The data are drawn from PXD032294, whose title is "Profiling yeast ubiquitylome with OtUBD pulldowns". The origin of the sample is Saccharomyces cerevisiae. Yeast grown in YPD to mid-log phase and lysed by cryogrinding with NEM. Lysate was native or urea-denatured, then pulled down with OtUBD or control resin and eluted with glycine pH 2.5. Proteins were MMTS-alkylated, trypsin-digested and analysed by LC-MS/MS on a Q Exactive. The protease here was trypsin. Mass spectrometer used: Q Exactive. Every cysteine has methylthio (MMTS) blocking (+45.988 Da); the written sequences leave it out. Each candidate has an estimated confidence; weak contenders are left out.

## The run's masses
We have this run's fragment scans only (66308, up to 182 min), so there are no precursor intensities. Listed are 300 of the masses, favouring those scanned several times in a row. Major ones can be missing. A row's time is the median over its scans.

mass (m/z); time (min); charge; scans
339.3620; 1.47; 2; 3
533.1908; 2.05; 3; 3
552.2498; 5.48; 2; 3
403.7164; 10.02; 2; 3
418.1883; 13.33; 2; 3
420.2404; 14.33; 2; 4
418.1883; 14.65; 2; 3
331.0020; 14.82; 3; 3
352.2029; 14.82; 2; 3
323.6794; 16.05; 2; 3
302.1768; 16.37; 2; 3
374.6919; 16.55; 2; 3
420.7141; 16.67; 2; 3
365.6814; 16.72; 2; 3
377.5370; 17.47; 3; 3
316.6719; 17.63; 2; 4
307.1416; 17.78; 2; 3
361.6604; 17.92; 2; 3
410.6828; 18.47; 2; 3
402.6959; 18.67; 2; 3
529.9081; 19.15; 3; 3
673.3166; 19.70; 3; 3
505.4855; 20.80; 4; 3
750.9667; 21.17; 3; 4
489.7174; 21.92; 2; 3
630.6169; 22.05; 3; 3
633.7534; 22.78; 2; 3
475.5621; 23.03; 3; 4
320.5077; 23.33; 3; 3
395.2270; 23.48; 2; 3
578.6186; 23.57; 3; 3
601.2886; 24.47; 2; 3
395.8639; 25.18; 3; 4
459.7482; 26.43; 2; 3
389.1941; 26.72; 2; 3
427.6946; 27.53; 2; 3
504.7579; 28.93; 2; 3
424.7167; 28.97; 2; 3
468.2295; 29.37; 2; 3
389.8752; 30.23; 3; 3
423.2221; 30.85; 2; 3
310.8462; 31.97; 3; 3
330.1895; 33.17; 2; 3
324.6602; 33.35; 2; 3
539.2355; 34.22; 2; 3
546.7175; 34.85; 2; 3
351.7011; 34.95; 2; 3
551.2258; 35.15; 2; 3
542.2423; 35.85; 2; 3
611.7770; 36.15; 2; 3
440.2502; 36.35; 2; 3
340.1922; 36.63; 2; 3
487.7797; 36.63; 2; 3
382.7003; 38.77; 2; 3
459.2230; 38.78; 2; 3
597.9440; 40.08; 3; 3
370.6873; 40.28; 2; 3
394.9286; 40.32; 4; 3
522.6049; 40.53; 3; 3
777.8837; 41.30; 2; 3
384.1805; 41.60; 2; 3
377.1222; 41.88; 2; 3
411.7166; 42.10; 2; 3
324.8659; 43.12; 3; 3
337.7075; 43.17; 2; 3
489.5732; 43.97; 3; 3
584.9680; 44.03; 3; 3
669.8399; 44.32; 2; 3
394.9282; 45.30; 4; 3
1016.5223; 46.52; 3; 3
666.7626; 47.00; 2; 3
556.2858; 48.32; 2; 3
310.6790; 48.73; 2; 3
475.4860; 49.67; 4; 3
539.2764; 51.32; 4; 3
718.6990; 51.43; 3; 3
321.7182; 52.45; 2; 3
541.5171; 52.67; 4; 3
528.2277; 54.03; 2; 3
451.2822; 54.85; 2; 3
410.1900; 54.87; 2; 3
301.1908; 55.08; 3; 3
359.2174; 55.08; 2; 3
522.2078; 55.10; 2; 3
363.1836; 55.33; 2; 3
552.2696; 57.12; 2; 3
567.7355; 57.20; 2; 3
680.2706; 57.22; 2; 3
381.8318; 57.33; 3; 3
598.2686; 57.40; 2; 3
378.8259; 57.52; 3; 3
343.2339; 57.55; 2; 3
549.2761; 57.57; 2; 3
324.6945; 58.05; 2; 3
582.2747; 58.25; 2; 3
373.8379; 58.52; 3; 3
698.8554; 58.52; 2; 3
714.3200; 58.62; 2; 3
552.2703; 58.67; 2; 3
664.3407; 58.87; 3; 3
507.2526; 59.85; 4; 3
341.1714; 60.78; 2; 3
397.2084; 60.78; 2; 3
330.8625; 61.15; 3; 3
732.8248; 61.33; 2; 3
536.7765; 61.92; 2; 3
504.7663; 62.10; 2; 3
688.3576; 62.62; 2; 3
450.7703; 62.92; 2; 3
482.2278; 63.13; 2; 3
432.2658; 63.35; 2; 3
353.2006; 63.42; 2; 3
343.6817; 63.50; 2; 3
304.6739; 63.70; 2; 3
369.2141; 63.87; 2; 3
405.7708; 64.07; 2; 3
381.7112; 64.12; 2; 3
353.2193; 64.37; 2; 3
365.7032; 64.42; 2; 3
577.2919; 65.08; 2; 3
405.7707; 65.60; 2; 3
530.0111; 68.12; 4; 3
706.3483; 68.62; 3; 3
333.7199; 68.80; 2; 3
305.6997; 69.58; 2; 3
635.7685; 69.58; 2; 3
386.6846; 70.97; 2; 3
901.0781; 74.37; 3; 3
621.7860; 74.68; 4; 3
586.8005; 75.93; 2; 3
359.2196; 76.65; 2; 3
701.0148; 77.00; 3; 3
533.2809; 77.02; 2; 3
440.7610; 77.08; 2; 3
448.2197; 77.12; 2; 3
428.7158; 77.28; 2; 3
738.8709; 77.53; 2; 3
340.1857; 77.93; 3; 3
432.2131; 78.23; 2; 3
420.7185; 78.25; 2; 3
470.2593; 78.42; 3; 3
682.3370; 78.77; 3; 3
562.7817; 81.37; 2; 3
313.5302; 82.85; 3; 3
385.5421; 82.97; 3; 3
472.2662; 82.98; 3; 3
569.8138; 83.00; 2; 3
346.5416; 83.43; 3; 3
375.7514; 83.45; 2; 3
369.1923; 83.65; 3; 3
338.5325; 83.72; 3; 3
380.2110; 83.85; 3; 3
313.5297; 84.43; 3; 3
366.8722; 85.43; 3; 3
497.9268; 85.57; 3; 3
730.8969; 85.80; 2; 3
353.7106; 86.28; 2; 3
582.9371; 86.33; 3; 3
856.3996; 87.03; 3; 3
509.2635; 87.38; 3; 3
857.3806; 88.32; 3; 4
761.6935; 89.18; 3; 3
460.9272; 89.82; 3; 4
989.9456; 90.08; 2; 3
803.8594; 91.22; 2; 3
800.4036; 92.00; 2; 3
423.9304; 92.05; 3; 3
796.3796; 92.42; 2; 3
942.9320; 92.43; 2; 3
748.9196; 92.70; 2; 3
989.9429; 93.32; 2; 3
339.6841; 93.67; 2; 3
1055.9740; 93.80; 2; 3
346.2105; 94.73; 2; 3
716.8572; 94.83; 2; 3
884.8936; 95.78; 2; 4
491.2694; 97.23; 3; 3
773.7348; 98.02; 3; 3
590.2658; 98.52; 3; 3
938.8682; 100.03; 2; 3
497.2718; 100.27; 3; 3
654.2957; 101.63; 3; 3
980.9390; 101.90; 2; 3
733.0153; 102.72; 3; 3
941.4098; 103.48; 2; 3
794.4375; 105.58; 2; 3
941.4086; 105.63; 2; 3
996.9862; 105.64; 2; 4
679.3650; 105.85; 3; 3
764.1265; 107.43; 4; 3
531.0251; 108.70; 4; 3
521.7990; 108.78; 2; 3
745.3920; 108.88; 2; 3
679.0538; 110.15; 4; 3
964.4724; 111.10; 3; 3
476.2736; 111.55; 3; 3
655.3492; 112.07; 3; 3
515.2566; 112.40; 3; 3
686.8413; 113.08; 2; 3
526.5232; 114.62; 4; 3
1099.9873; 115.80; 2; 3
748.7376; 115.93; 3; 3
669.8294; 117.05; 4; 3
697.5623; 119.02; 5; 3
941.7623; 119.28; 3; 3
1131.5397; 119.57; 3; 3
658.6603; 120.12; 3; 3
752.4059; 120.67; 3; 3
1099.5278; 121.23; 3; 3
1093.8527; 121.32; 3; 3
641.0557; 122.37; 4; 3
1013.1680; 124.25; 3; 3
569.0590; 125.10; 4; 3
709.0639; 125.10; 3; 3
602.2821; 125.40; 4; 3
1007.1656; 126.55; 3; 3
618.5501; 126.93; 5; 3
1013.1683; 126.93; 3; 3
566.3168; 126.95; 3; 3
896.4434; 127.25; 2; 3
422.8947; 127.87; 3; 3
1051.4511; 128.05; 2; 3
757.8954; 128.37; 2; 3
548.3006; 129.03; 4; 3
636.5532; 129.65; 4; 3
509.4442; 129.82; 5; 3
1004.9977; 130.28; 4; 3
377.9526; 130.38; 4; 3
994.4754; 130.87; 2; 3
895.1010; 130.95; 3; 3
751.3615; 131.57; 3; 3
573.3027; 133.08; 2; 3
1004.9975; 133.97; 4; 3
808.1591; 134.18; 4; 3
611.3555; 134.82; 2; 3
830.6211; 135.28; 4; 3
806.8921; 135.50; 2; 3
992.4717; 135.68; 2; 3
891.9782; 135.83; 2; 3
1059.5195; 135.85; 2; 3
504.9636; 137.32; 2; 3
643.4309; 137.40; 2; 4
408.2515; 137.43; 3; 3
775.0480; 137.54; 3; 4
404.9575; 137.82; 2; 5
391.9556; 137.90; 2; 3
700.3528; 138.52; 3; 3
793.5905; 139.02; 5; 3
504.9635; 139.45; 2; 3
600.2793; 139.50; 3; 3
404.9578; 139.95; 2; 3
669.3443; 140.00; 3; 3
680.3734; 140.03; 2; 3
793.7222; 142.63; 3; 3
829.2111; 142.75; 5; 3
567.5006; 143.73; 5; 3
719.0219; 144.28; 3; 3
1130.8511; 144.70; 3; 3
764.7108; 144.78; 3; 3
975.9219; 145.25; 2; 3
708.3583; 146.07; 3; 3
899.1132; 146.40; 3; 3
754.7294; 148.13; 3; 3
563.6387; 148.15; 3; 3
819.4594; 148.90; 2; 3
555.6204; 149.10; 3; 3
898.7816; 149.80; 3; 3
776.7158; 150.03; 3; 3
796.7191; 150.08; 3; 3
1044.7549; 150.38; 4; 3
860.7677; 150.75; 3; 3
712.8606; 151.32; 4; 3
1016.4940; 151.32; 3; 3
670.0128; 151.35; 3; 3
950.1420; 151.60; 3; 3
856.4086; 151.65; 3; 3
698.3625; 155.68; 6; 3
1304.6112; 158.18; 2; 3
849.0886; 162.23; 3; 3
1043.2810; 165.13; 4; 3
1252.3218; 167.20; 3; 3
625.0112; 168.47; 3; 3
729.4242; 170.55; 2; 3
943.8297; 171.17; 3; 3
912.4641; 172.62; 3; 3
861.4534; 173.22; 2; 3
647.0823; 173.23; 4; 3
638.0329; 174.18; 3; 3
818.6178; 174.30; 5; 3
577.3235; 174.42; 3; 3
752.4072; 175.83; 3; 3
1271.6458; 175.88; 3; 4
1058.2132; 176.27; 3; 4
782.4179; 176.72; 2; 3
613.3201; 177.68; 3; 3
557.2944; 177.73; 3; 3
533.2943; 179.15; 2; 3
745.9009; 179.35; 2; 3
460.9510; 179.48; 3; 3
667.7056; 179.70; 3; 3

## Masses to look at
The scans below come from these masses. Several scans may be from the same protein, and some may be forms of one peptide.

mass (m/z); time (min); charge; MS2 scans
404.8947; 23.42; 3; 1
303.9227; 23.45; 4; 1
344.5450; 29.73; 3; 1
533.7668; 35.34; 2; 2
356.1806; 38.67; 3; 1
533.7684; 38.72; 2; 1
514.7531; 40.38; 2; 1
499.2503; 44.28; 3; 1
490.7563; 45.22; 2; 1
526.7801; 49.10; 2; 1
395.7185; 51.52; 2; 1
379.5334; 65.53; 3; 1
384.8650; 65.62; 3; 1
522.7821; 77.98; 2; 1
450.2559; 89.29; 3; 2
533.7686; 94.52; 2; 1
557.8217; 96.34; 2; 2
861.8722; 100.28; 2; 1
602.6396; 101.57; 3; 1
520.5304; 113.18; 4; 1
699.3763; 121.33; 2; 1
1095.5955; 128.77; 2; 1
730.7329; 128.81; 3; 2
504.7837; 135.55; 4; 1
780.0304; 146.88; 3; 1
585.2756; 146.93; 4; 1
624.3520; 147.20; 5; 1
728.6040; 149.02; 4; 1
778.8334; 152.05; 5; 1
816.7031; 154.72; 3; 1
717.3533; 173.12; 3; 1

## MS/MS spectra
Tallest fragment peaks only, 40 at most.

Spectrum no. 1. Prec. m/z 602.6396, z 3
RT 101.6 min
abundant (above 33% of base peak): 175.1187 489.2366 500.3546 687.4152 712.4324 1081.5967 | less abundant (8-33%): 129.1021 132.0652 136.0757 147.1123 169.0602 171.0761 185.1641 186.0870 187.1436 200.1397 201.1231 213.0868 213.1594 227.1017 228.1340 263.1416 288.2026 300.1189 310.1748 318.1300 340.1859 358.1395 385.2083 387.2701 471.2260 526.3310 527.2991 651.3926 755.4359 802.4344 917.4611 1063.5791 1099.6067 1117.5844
Best match: GQNIEFSLDDPSISKR [strong, 90%]
Fragment ions: 687.4152 [y6], 175.1187 [y1], 186.0870 [b2], 917.4611 [y8], 169.0602 [b2-NH3], 1117.5844 [y10], 802.4344 [y7]

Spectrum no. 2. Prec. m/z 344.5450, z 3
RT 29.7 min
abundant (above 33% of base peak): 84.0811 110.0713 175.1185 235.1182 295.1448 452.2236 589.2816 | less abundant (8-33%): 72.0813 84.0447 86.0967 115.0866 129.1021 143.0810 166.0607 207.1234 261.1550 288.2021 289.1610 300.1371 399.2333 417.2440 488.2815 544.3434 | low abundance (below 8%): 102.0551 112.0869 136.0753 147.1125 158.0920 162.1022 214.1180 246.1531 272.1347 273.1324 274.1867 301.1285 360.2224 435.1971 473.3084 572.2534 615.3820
Best match: KKLSSAELR [very strong, 99%]
Fragment ions: 175.1185 [y1], 84.0811 [imm(K-NH3)], 288.2021 [y2], 86.0967 [imm(L/I)], 417.2440 [y3], 129.1021 [b2²⁺], 544.3434 [b5], 488.2815 [y4], 399.2333 [y3-H2O], 84.0447 [imm(E-H2O)], 102.0551 [imm(E)], 158.0920 [y1-NH3], 112.0869 [imm(R-NH3)], 615.3820 [b6]

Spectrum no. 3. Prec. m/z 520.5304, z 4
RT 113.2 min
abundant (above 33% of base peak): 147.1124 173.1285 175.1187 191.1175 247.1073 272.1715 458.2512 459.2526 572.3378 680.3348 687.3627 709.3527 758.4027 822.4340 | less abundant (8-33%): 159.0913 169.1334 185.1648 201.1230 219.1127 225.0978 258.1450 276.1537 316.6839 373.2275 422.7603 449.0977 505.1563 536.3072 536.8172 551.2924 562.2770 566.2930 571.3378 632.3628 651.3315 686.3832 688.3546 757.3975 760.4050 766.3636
Best match: QRPHLIVLDEPTNYLDR [strong, 90%]
Fragment ions: 175.1187 [y1], 680.3348 [y5], 373.2275 [b6²⁺], 422.7603 [b7²⁺], 316.6839 [b5²⁺], 566.2930 [y4], 536.8172 [b9²⁺], 632.3628 [b5]

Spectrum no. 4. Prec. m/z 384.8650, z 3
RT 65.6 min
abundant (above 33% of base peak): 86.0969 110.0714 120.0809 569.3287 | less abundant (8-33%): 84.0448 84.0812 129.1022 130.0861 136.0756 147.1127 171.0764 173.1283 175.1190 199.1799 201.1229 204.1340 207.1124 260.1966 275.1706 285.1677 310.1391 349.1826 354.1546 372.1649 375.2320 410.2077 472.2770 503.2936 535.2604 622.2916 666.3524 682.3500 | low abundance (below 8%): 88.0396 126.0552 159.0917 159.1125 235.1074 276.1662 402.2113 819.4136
Best match: VSFH[+15.9949]YQVTR [moderate, 70%]
Fragment ions: 120.0809 [imm(F)], 110.0714 [imm(H)], 175.1190 [y1], 136.0756 [imm(Y)], 84.0448 [imm(Q-NH3)], 410.2077 [y6²⁺], 503.2936 [y4], 666.3524 [y5], 375.2320 [y3], 819.4136 [y6], 276.1662 [y2], 159.1125 [a2]

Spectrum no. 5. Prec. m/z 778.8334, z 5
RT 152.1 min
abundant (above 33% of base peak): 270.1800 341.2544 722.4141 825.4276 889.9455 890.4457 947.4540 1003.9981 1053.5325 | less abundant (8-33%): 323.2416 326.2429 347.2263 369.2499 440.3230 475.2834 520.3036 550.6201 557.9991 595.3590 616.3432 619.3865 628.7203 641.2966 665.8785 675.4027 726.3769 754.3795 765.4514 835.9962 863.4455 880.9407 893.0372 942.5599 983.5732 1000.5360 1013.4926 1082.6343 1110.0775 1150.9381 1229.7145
Best match: VKLVLAAGTWQRPHLIVLDEPTNYLDRDSLGALSK as its M+1 isotope [strong, 85%]
Fragment ions: 825.4276 [y15²⁺], 947.4540 [y17²⁺], 1003.9981 [y18²⁺], 1053.5325 [y19²⁺], 341.2544 [b3], 890.4457 [y16²⁺ 13C], 889.9455 [y16²⁺], 880.9407 [y16-H2O²⁺], 1110.0775 [y20²⁺], 595.3590 [b16³⁺], 835.9962 [b15²⁺], 550.6201 [y15³⁺], 326.2429 [LVL internal], 440.3230 [b4], 726.3769 [y13²⁺], 323.2416 [b3-H2O], 347.2263 [y3], 675.4027 [y7], 475.2834 [y5]

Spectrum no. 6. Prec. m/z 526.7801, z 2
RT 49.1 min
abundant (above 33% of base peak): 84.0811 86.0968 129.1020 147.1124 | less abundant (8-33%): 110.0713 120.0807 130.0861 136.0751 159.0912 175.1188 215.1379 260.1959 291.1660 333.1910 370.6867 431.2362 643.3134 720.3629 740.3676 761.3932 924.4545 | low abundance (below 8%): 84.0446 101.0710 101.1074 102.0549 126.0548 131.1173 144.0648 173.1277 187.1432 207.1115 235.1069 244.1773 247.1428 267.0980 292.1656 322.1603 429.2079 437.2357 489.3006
Best match: KYGSANVWK [very strong, 99%]
Fragment ions: 84.0811 [imm(K-NH3)], 129.1020 [y1-H2O], 147.1124 [y1], 761.3932 [y7], 924.4545 [y8], 159.0912 [imm(W)], 130.0861 [y1-NH3], 136.0751 [imm(Y)], 333.1910 [y2], 720.3629 [b7], 101.1074 [a1], 292.1656 [b2]

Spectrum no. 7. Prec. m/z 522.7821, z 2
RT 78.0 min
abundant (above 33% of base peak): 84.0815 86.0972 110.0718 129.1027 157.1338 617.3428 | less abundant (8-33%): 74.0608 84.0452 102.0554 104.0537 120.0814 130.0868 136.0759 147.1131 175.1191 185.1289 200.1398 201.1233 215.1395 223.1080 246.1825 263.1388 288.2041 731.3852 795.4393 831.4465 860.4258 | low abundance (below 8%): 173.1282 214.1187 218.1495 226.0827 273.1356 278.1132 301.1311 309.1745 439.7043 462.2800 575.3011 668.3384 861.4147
Best match: VNDVEELVK [very strong, 99%]
Fragment ions: 86.0972 [imm(L/I)], 617.3428 [y5], 129.1027 [y1-H2O], 84.0815 [imm(K-NH3)], 147.1131 [y1], 130.0868 [y1-NH3], 246.1825 [y2], 831.4465 [y7], 84.0452 [imm(E-H2O)], 102.0554 [imm(E)], 214.1187 [b2], 309.1745 [y5²⁺]

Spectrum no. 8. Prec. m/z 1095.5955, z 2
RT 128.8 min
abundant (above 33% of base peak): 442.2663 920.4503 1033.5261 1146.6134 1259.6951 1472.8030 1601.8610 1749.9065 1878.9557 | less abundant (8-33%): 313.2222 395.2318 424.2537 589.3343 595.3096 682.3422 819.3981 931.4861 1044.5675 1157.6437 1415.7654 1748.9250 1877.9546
Best match: ALKEFEGGVIIITHSAEFTK [very strong, 99%]
Fragment ions: 1472.8030 [y14], 442.2663 [b4], 920.4503 [y8], 1033.5261 [y9], 1259.6951 [y11], 1146.6134 [y10], 1601.8610 [y15], 1415.7654 [y13], 424.2537 [b4-H2O], 1748.9250 [y16], 819.3981 [y7], 1044.5675 [b10], 682.3422 [y6], 1877.9546 [y17], 589.3343 [b5], 931.4861 [b9], 1157.6437 [b11], 595.3096 [y5], 395.2318 [y3], 313.2222 [b3]

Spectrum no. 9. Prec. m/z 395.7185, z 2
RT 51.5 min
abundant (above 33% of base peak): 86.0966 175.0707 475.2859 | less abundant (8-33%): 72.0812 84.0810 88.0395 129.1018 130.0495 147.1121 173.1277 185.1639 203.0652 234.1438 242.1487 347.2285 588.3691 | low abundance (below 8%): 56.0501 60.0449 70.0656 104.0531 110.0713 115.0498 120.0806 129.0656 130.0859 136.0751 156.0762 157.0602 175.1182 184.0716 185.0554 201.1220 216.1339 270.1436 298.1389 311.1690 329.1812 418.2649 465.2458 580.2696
Best match: DSLGALSK [very strong, 99%]
Fragment ions: 86.0966 [imm(L/I)], 475.2859 [y5], 175.0707 [a2], 234.1438 [y2], 588.3691 [y6], 203.0652 [b2], 129.1018 [y1-H2O], 88.0395 [a1], 242.1487 [LGA internal], 84.0810 [imm(K-NH3)], 147.1121 [y1], 347.2285 [y3], 216.1339 [y2-H2O], 329.1812 [SLGA internal], 418.2649 [y4], 130.0859 [y1-NH3], 201.1220 [y4-NH3²⁺], 298.1389 [b3-H2O], 60.0449 [imm(S)], 185.0554 [b2-H2O], 129.0656 [GA internal]

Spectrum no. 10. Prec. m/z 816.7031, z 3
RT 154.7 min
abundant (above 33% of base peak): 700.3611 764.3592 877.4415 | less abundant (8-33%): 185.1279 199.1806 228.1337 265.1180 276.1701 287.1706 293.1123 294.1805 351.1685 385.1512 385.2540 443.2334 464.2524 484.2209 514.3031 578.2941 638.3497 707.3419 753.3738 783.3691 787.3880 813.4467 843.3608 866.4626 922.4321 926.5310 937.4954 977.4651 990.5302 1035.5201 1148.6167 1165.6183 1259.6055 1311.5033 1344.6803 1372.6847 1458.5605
Best match: FKNTYEYECSFLLGENIGM[+15.9949]K [very strong, 99%]
Fragment ions: 764.3592 [y7], 700.3611 [y7-CH4SO], 877.4415 [y8], 351.1685 [y3], 813.4467 [y8-CH4SO], 990.5302 [y9], 707.3419 [y6], 287.1706 [y3-CH4SO], 578.2941 [y5], 783.3691 [b6], 1458.5605 [b11], 276.1701 [b2], 1311.5033 [b10], 926.5310 [y9-CH4SO], 464.2524 [y4]

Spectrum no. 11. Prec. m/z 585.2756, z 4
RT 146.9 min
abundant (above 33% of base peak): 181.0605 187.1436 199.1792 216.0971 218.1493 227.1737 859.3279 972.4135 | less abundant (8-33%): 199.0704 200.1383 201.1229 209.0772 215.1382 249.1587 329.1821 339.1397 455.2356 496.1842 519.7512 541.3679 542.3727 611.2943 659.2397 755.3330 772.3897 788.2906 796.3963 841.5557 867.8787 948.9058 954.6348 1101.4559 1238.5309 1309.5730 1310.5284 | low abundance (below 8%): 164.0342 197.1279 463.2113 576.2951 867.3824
Best match: SQLLYSHSLAHELAEYCEAK [very strong, 99%]
Fragment ions: 216.0971 [b2], 859.3279 [y7], 199.1792 [LL-CO internal], 218.1493 [y2], 972.4135 [y8], 227.1737 [LL internal], 329.1821 [b3], 659.2397 [y5], 788.2906 [y6], 1101.4559 [y9], 496.1842 [y4], 199.0704 [b2-NH3], 1238.5309 [y10], 948.9058 [y16²⁺], 867.8787 [y15²⁺ 13C], 755.3330 [y13²⁺], 201.1229 [y2-NH3], 1309.5730 [y11], 200.1383 [y2-H2O], 867.3824 [y15²⁺]

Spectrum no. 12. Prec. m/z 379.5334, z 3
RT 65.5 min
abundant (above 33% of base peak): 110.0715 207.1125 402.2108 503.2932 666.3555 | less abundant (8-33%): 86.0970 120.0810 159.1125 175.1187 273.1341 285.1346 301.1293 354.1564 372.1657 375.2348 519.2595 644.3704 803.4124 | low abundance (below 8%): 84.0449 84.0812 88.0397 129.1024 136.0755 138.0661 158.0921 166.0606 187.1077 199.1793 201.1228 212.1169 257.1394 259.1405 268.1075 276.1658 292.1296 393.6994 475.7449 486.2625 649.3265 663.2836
Best match: VSFHYQVTR [very strong, 99%]
Fragment ions: 666.3555 [y5], 110.0715 [imm(H)], 402.2108 [y6²⁺], 503.2932 [y4], 803.4124 [y6], 372.1657 [SFH internal], 354.1564 [SFH-H2O internal], 175.1187 [y1], 285.1346 [FH internal], 375.2348 [y3], 519.2595 [y8²⁺], 301.1293 [HY internal], 120.0810 [imm(F)], 273.1341 [HY-CO internal], 159.1125 [a2], 276.1658 [y2], 136.0755 [imm(Y)], 187.1077 [b2], 257.1394 [FH-CO internal], 84.0449 [imm(Q-NH3)], 475.7449 [y7²⁺], 292.1296 [YQ internal], 201.1228 [VT internal], 259.1405 [y2-NH3], 158.0921 [y1-NH3], 649.3265 [y5-NH3], 486.2625 [y4-NH3], 393.6994 [y6-NH3²⁺]

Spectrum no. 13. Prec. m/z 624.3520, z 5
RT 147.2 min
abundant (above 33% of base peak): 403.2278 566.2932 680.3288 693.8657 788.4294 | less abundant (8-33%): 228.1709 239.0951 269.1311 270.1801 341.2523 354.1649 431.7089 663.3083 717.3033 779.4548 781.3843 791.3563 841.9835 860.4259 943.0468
Best match: VKLVLAAGTWQRPHLIVLDEPTNYLDR [strong, 90%]
Fragment ions: 566.2932 [y4], 403.2278 [y3], 779.4548 [b14²⁺], 341.2523 [b3], 781.3843 [y6], 860.4259 [y7-H2O], 663.3083 [y5-NH3], 228.1709 [b2]

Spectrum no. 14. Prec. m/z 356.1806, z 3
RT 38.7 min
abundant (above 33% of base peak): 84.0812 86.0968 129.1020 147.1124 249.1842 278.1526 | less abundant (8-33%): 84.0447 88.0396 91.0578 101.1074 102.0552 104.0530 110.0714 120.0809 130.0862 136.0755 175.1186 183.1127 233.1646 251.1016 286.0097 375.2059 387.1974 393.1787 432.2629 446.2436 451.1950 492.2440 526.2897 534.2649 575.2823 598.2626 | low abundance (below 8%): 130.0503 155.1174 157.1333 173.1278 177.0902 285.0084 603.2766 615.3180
Best match: KM[+15.9949]VAEVDMK [very strong, 99%]
Fragment ions: 84.0812 [imm(K-NH3)], 129.1020 [y1-H2O], 147.1124 [y1], 278.1526 [y2], 102.0552 [imm(E)], 84.0447 [imm(E-H2O)], 375.2059 [b3], 393.1787 [y3], 130.0862 [y1-NH3], 446.2436 [b4], 492.2440 [y4], 575.2823 [b5], 387.1974 [y7-H2O²⁺], 104.0530 [imm(M)], 88.0396 [imm(D)], 101.1074 [a1], 603.2766 [y5-H2O]

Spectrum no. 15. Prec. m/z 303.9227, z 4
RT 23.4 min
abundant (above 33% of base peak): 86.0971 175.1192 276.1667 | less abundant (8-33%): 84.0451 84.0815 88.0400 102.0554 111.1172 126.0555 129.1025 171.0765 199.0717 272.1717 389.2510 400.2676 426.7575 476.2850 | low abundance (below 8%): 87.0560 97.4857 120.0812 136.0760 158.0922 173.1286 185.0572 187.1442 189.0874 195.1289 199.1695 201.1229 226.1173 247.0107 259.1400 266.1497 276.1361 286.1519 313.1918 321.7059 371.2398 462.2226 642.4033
Best match: IDNEVNKKPR [very strong, 99%]
Fragment ions: 86.0971 [imm(L/I)], 175.1192 [y1], 272.1717 [y2], 88.0400 [imm(D)], 84.0451 [imm(E-H2O)], 102.0554 [imm(E)], 84.0815 [imm(K-NH3)], 426.7575 [y7-H2O²⁺], 400.2676 [y3], 371.2398 [y6²⁺], 642.4033 [y5], 201.1229 [a2], 313.1918 [y5-NH3²⁺], 158.0922 [y1-NH3], 87.0560 [imm(N)], 321.7059 [y5²⁺]

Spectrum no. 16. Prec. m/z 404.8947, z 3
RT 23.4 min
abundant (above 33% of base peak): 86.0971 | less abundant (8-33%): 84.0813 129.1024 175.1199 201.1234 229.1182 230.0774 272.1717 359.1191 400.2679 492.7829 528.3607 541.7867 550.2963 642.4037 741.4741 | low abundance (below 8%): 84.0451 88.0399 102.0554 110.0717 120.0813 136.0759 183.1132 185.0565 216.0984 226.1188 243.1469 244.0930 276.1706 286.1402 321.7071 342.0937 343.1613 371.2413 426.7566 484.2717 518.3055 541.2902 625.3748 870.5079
The same neutral mass as scan 15, in a different charge state and at about the same time. Recurring here: scan 15's y1, y2, y3, y5, y5²⁺ and y6²⁺.
Best match: IDNEVNKKPR [very strong, 99%]
Fragment ions: 86.0971 [imm(L/I)], 550.2963 [y9²⁺], 642.4037 [y5], 272.1717 [y2], 741.4741 [y6], 400.2679 [y3], 492.7829 [y8²⁺], 84.0813 [imm(K-NH3)], 541.7867 [y9-NH3²⁺], 359.1191 [DNE internal], 230.0774 [DN internal], 201.1234 [a2], 229.1182 [b2], 528.3607 [y4], 175.1199 [y1], 371.2413 [y6²⁺], 484.2717 [y8-NH3²⁺], 244.0930 [NE internal], 84.0451 [imm(E-H2O)], 321.7071 [y5²⁺], 88.0399 [imm(D)], 216.0984 [NE-CO internal], 870.5079 [y7], 541.2902 [y9-H2O²⁺], 426.7566 [y7-H2O²⁺], 343.1613 [b3], 243.1469 [NK internal], 625.3748 [y5-NH3], 102.0554 [imm(E)]

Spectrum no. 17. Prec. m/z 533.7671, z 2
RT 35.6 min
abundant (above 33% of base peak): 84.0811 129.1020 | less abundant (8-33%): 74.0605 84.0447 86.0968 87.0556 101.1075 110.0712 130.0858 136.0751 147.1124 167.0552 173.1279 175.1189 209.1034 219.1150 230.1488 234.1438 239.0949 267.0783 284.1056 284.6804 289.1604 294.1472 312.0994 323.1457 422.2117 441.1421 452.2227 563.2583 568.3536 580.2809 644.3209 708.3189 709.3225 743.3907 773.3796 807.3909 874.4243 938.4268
Best match: KMVAEVDM[+15.9949]K [strong, 90%]
Fragment ions: 129.1020 [y1-H2O], 84.0811 [imm(K-NH3)], 147.1124 [y1], 294.1472 [y2], 743.3907 [y7-CH4SO], 807.3909 [y7], 230.1488 [y2-CH4SO], 644.3209 [y6-CH4SO], 130.0858 [y1-NH3], 84.0447 [imm(E-H2O)], 773.3796 [b7], 874.4243 [y8-CH4SO], 938.4268 [y8], 101.1075 [a1], 708.3189 [y6]

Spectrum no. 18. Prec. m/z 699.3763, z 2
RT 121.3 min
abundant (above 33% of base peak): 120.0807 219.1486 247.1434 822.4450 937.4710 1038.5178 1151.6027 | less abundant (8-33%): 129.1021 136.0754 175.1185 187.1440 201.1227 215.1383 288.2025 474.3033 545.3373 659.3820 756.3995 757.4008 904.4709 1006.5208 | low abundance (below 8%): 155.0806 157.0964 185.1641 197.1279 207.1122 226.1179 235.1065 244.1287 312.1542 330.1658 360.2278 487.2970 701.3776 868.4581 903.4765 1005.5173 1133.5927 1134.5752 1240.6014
Best match: FVLTDYNASVLR [very strong, 99%]
Fragment ions: 120.0807 [imm(F)], 219.1486 [a2], 1151.6027 [y10], 247.1434 [b2], 1038.5178 [y9], 937.4710 [y8], 822.4450 [y7], 659.3820 [y6], 175.1185 [y1], 136.0754 [imm(Y)], 288.2025 [y2], 545.3373 [y5], 187.1440 [LT-CO internal], 215.1383 [LT internal], 474.3033 [y4], 1133.5927 [y10-H2O], 312.1542 [LTD-H2O internal], 330.1658 [LTD internal], 1134.5752 [y10-NH3], 360.2278 [b3], 197.1279 [LT-H2O internal]

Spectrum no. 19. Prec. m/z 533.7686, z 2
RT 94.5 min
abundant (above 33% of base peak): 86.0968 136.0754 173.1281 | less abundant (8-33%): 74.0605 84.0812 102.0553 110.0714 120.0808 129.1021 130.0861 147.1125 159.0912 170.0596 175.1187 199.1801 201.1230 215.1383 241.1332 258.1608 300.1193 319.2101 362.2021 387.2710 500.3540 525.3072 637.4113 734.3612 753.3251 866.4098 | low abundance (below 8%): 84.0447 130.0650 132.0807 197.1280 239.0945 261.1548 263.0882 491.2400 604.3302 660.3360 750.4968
Best match: SIICIETNK [very strong, 99%]
Fragment ions: 86.0968 [imm(L/I)], 173.1281 [a2], 201.1230 [b2], 129.1021 [y1-H2O], 753.3251 [y6], 866.4098 [y7], 147.1125 [y1], 84.0812 [imm(K-NH3)], 74.0605 [imm(T)], 130.0861 [y1-NH3], 362.2021 [y3], 102.0553 [imm(E)], 604.3302 [y5], 84.0447 [imm(E-H2O)], 491.2400 [y4], 263.0882 [IC internal], 261.1548 [y2]

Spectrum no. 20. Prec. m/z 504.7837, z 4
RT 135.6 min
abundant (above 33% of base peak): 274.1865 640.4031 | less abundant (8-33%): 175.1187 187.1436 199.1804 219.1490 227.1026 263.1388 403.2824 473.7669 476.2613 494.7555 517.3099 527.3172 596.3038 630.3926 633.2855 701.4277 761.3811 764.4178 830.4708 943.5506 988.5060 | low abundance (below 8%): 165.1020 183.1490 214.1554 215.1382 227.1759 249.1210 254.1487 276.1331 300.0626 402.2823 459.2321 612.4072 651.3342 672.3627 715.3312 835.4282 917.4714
Best match: KILDGIFQIAGVKDEDVR [strong, 90%]
Fragment ions: 274.1865 [y2], 640.4031 [b6], 175.1187 [y1], 494.7555 [y9²⁺], 633.2855 [y5], 199.1804 [IL-CO internal], 527.3172 [b5], 761.3811 [y6], 988.5060 [y9], 276.1331 [FQ internal], 459.2321 [y8²⁺], 612.4072 [a6], 227.1759 [IL internal], 917.4714 [y8]

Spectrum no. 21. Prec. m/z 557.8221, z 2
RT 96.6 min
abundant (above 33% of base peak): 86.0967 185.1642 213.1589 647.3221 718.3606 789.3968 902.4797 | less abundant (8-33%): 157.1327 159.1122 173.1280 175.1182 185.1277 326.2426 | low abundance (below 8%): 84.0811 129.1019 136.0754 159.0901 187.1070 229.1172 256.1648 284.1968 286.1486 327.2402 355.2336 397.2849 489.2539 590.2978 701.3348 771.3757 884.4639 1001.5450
Best match: LVLAAGTWQR [very strong, 99%]
Fragment ions: 86.0967 [imm(L/I)], 185.1642 [a2], 902.4797 [y8], 213.1589 [b2], 718.3606 [y6], 789.3968 [y7], 647.3221 [y5], 326.2426 [b3], 185.1277 [LA internal], 175.1182 [y1], 157.1327 [LA-CO internal], 1001.5450 [y9], 284.1968 [VLA internal], 286.1486 [y2-NH3], 590.2978 [y4], 256.1648 [LAA internal], 884.4639 [y8-H2O], 489.2539 [y3], 159.0901 [imm(W)], 355.2336 [VLAA internal], 701.3348 [y6-NH3]

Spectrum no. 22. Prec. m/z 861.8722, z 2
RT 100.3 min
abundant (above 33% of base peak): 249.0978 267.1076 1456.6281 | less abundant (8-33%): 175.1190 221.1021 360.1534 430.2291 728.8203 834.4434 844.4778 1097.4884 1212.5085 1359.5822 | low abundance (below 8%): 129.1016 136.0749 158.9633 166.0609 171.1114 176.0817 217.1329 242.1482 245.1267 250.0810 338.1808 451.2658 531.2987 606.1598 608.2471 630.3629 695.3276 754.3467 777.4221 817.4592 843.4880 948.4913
Best match: EHPFDCNGPTQIYR [very strong, 99%]
Fragment ions: 1456.6281 [y12], 267.1076 [b2], 249.0978 [b2-H2O], 1212.5085 [y10], 834.4434 [y7], 175.1190 [y1], 1097.4884 [y9], 728.8203 [y12²⁺], 1359.5822 [y11], 360.1534 [PFD internal], 948.4913 [y8], 217.1329 [PF-CO internal], 338.1808 [y2], 777.4221 [y6], 245.1267 [PF internal], 136.0749 [imm(Y)], 242.1482 [QI internal], 608.2471 [b5-H2O], 451.2658 [y3]

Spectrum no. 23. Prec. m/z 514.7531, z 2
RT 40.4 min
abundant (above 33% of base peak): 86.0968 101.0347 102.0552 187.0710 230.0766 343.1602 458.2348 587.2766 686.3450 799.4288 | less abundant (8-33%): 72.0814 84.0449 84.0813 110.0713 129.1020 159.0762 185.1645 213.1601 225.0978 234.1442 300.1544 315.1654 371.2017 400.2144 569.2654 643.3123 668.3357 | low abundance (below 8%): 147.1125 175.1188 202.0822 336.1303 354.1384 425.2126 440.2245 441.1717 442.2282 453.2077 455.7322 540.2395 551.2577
Best match: [+43.0058]-GELVESHSK [strong, 90%]
Fragment ions: 86.0968 [imm(L/I)], 686.3450 [y6], 587.2766 [y5], 230.0766 [b2], 102.0552 [imm(E)], 343.1602 [b3], 101.0347 [b1], 799.4288 [y7], 458.2348 [y4], 315.1654 [a3], 185.1645 [LV-CO internal], 569.2654 [y5-H2O], 371.2017 [y3], 234.1442 [y2], 84.0813 [imm(K-NH3)], 129.1020 [y1-H2O], 668.3357 [y6-H2O], 72.0814 [imm(V)], 110.0713 [imm(H)], 225.0978 [SH internal], 400.2144 [y7²⁺], 84.0449 [imm(E-H2O)], 213.1601 [LV internal], 147.1125 [y1], 455.7322 [y8-H2O²⁺], 202.0822 [a2], 354.1384 [ESH internal], 453.2077 [VESH internal], 442.2282 [b4], 336.1303 [ESH-H2O internal], 441.1717 [ESHS internal], 440.2245 [y4-H2O]

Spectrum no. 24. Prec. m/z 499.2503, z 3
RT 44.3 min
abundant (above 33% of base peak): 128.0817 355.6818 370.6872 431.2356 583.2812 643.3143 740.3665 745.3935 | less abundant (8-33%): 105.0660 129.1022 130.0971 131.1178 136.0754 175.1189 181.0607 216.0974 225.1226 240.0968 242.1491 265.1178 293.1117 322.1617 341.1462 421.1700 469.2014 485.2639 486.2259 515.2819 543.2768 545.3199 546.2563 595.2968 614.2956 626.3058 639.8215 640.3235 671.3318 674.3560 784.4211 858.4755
Best match: no confident match

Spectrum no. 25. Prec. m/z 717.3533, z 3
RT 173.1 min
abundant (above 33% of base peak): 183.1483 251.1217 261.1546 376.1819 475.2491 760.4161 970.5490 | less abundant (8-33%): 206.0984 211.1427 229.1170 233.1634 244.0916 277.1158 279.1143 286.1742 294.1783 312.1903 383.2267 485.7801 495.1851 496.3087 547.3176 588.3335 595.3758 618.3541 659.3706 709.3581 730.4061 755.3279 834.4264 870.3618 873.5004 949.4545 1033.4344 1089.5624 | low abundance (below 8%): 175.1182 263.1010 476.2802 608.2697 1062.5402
Best match: MFTDLFDYFPITALVDNK [very strong, 99%]
Fragment ions: 760.4161 [y7], 970.5490 [y9], 183.1483 [PI-CO internal], 261.1546 [y2], 376.1819 [y3], 251.1217 [a2], 475.2491 [y4], 659.3706 [y6], 873.5004 [y8], 588.3335 [y5], 496.3087 [PITAL internal], 870.3618 [b7], 383.2267 [PITA internal], 211.1427 [PI internal], 286.1742 [ITA internal], 1033.4344 [b8], 279.1143 [b2], 294.1783 [PIT-H2O internal], 312.1903 [PIT internal], 485.7801 [y9²⁺], 595.3758 [PITALV internal], 495.1851 [b4], 229.1170 [DL internal], 263.1010 [FD internal], 608.2697 [b5]

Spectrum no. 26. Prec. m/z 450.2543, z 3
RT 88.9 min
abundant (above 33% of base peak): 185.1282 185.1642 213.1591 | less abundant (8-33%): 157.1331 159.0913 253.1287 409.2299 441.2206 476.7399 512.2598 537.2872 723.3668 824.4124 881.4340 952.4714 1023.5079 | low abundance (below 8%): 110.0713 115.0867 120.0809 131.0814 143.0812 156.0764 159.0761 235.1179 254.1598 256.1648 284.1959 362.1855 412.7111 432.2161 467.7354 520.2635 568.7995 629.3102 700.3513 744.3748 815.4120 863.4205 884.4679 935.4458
Compared with scan 21, the neutral mass is about 234.11 Da heavier. The peaks in common include that scan's b2. Moved by the same mass: scan 21's y1 to 409.2299 (y3 here), y3 to 723.3668 (y5 here), y4 to 824.4124 (y6 here), y5 to 881.4340 (y7 here), y6 to 952.4714 (y8 here).
Best match: LVLAAGTWQRPH [very strong, 99%]
Fragment ions: 185.1642 [a2], 213.1591 [b2], 185.1282 [LA internal], 723.3668 [y5], 537.2872 [y4], 881.4340 [y7], 952.4714 [y8], 157.1331 [LA-CO internal], 476.7399 [y8²⁺], 159.0913 [imm(W)], 409.2299 [y3], 1023.5079 [y9], 253.1287 [y2], 512.2598 [y9²⁺], 824.4124 [y6], 441.2206 [y7²⁺], 235.1179 [y2-H2O], 115.0867 [AA-CO internal], 156.0764 [y1], 362.1855 [y5²⁺], 467.7354 [y8-H2O²⁺], 143.0812 [AA internal], 568.7995 [y10²⁺], 110.0713 [imm(H)], 412.7111 [y6²⁺], 256.1648 [LAA internal], 284.1959 [VLA internal], 432.2161 [y7-H2O²⁺], 254.1598 [RP internal], 131.0814 [GT-CO internal], 935.4458 [y8-NH3], 159.0761 [GT internal], 863.4205 [y7-H2O], 520.2635 [y4-NH3]

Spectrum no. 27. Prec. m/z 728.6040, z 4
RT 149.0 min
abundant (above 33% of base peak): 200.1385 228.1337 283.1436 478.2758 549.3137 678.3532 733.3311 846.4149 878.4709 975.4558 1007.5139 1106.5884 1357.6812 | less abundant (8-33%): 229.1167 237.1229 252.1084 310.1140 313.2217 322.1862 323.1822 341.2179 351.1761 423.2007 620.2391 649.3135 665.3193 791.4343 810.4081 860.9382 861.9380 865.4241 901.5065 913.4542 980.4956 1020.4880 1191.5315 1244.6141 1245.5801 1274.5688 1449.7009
Best match: FYDGHLLESETYVGGHVESLEAGVFR [very strong, 99%]
Fragment ions: 1007.5139 [y9], 549.3137 [y5], 283.1436 [a2], 1106.5884 [y10], 478.2758 [y4], 878.4709 [y8], 228.1337 [AGV internal], 678.3532 [y6], 1357.6812 [y13], 846.4149 [b7], 733.3311 [b6], 975.4558 [b8], 810.4081 [y15²⁺], 351.1761 [VGGH internal], 1274.5688 [b11-H2O], 310.1140 [DGH internal], 252.1084 [GGH internal], 791.4343 [y7], 620.2391 [b5], 423.2007 [DGHL internal], 322.1862 [y2], 1191.5315 [b10], 229.1167 [VE internal], 860.9382 [y16²⁺]

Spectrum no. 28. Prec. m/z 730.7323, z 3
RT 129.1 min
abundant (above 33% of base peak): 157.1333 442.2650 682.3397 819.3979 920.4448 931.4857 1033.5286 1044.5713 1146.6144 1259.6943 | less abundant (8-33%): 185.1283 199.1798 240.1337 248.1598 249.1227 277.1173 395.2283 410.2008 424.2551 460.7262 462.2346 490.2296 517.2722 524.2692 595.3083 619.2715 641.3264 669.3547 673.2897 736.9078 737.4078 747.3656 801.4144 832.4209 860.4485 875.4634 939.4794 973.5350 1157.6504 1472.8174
Same neutral mass as scan 8, at another charge and at about the same time. Shared peaks include that scan's y5, y6, y7, y8, y9, y10, y11 and y14.
Best match: ALKEFEGGVIIITHSAEFTK [very strong, 99%]
Fragment ions: 920.4448 [y8], 1033.5286 [y9], 1146.6144 [y10], 819.3979 [y7], 682.3397 [y6], 931.4857 [b9], 1259.6943 [y11], 1044.5713 [b10], 442.2650 [b4], 157.1333 [a2], 248.1598 [y2], 395.2283 [y3], 832.4209 [b8], 410.2008 [y7²⁺], 249.1227 [FT internal], 1157.6504 [b11], 595.3083 [y5], 737.4078 [y14²⁺ 13C], 939.4794 [y17²⁺], 460.7262 [y8²⁺], 424.2551 [b4-H2O], 669.3547 [y18³⁺], 277.1173 [EF internal], 517.2722 [y9²⁺], 524.2692 [y4], 736.9078 [y14²⁺], 1472.8174 [y14], 185.1283 [b2]

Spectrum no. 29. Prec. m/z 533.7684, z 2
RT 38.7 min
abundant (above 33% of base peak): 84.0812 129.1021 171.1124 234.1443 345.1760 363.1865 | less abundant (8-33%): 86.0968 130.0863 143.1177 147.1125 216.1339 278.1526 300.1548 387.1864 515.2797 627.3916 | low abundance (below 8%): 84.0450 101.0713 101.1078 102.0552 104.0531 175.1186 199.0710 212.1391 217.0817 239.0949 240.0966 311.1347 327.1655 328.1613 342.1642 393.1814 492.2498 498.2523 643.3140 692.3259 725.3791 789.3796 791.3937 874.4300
The same neutral mass as scan 14, at another charge and at about the same time. The peaks in common include that scan's y1, y2, y3 and y4.
Best match: KM[+15.9949]VAEVDMK [very strong, 99%]
Fragment ions: 129.1021 [y1-H2O], 84.0812 [imm(K-NH3)], 147.1125 [y1], 278.1526 [y2], 130.0863 [y1-NH3], 725.3791 [b7-CH4SO], 791.3937 [y7], 104.0531 [imm(M)], 789.3796 [b7], 874.4300 [y8-CH4SO], 212.1391 [b2-CH4SO], 692.3259 [y6], 101.1078 [a1], 102.0552 [imm(E)], 84.0450 [imm(E-H2O)], 393.1814 [y3], 492.2498 [y4]

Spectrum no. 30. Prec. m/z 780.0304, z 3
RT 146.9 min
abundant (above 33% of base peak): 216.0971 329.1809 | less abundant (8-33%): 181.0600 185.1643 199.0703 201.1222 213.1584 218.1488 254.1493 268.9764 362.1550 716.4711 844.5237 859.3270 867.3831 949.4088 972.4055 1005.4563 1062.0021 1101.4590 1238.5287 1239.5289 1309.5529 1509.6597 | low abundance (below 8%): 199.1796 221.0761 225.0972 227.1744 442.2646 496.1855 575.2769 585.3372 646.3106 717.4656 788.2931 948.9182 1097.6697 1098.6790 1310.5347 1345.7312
Same neutral mass as scan 11, at another charge and at about the same time. Shared peaks include scan 11's y6, y7, y8, y9, y10, y11, y15²⁺ and y16²⁺.
Best match: SQLLYSHSLAHELAEYCEAK [very strong, 99%]
Fragment ions: 216.0971 [b2], 329.1809 [b3], 218.1488 [y2], 972.4055 [y8], 859.3270 [y7], 1239.5289 [y10 13C], 1005.4563 [y17²⁺], 1101.4590 [y9], 1238.5287 [y10], 1309.5529 [y11], 1509.6597 [y13], 1062.0021 [y18²⁺], 867.3831 [y15²⁺], 199.0703 [b2-NH3], 201.1222 [y2-NH3], 788.2931 [y6], 496.1855 [y4], 948.9182 [y16²⁺], 225.0972 [SH internal], 227.1744 [LL internal], 442.2646 [b4], 199.1796 [LL-CO internal]

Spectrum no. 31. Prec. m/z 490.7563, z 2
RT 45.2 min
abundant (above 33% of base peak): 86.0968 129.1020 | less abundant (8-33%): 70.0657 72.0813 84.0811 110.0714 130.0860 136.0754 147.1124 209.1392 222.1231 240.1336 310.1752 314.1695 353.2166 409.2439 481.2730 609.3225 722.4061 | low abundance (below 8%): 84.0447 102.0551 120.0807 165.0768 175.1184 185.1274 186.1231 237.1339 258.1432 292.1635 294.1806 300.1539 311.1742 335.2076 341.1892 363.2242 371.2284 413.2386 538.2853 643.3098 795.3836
Best match: SDLKNEFK [strong, 90%]
Fragment ions: 129.1020 [y1-H2O], 86.0968 [imm(L/I)], 84.0811 [imm(K-NH3)], 147.1124 [y1], 130.0860 [y1-NH3], 120.0807 [imm(F)], 102.0551 [imm(E)], 84.0447 [imm(E-H2O)], 294.1806 [y2]

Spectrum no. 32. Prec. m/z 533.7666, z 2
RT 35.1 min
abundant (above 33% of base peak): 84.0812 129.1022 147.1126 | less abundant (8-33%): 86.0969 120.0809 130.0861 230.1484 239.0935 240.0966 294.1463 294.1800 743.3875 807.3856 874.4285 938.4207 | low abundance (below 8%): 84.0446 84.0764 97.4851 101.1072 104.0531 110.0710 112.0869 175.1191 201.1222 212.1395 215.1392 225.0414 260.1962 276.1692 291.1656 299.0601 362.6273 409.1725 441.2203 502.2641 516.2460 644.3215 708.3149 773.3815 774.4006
Same precursor as scan 17. Recurring here: scan 17's b7, y1, y2, y6, y7 and y8.
Best match: KMVAEVDM[+15.9949]K [very strong, 99%]
Fragment ions: 129.1022 [y1-H2O], 84.0812 [imm(K-NH3)], 147.1126 [y1], 294.1463 [y2], 130.0861 [y1-NH3], 743.3875 [y7-CH4SO], 807.3856 [y7], 938.4207 [y8], 874.4285 [y8-CH4SO], 230.1484 [y2-CH4SO], 708.3149 [y6], 409.1725 [y3], 101.1072 [a1], 644.3215 [y6-CH4SO], 84.0446 [imm(E-H2O)], 773.3815 [b7], 104.0531 [imm(M)]

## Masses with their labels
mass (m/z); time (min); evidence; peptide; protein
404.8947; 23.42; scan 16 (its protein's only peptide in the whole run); IDNEVNKKPR; BMT6 (rests on one peptide)
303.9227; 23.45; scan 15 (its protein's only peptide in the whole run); IDNEVNKKPR; BMT6 (rests on one peptide)
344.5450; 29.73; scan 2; KKLSSAELR; YEF3
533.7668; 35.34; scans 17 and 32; KMVAEVDM[+15.9949]K; YEF3
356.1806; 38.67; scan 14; KM[+15.9949]VAEVDMK; YEF3
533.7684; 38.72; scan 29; KM[+15.9949]VAEVDMK; YEF3
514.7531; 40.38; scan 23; [+43.0058]-GELVESHSK; YEF3
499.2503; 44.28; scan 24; unknown; -
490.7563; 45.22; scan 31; SDLKNEFK; POL2
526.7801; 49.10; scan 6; KYGSANVWK; PPH21 (or a close relative)
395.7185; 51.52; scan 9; DSLGALSK; YEF3 (or a close relative)
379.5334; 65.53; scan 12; VSFHYQVTR; GLY1
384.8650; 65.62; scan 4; VSFH[+15.9949]YQVTR (uncertain); GLY1, if the peptide is right
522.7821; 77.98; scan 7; VNDVEELVK; POL2
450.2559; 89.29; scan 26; LVLAAGTWQRPH; YEF3
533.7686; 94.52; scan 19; SIICIETNK; HPM1
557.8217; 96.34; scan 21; LVLAAGTWQR; YEF3
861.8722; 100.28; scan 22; EHPFDCNGPTQIYR; GLY1
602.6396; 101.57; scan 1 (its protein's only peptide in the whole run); GQNIEFSLDDPSISKR; LPP1 (rests on one peptide)
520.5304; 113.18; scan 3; QRPHLIVLDEPTNYLDR; YEF3 (or a close relative)
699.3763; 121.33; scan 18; FVLTDYNASVLR; HPM1
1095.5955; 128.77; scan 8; ALKEFEGGVIIITHSAEFTK; YEF3
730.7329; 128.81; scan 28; ALKEFEGGVIIITHSAEFTK; YEF3
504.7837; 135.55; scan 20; KILDGIFQIAGVKDEDVR; HTS1
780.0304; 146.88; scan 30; SQLLYSHSLAHELAEYCEAK; GLY1
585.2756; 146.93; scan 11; SQLLYSHSLAHELAEYCEAK; GLY1
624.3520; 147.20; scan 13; VKLVLAAGTWQRPHLIVLDEPTNYLDR; YEF3
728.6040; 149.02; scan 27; FYDGHLLESETYVGGHVESLEAGVFR; POL2
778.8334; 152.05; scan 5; VKLVLAAGTWQRPHLIVLDEPTNYLDRDSLGALSK as its M+1 isotope; YEF3
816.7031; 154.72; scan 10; FKNTYEYECSFLLGENIGM[+15.9949]K; YEF3 (or a close relative)
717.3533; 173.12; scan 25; MFTDLFDYFPITALVDNK; PPH21

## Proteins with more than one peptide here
- Scans 2, 3, 5, 8, 9, 10, 13, 14, 17, 21, 23, 26, 28, 29 and 32: 11 peptides of Elongation factor 3A (YEF3, P16521). These scans cover residues 806-825, 843-859, 903-957 and 1012-1020 of its 1044 residues. 3 of the peptides could also come from a close relative.
- Scans 6 and 25: 2 peptides of Serine/threonine-protein phosphatase PP2A-1 catalytic subunit (PPH21, P23594). These scans cover residues 196-222 of its 369 residues. 1 of the peptides could also come from a close relative.
- Scans 7, 27 and 31: 3 peptides of DNA polymerase epsilon catalytic subunit A (POL2, P21951). These scans cover residues 149-157 and 542-575 of its 2222 residues.
- Scans 11, 12, 22 and 30: 3 peptides of Low specificity L-threonine aldolase (GLY1, P37303). These scans cover residues 264-283, 326-334 and 353-366 of its 387 residues. Scan 4 may belong here too.
- Scans 18 and 19: 2 peptides of Histidine protein methyltransferase 1 (HPM1, P40481). These scans cover residues 189-200 and 366-374 of its 377 residues.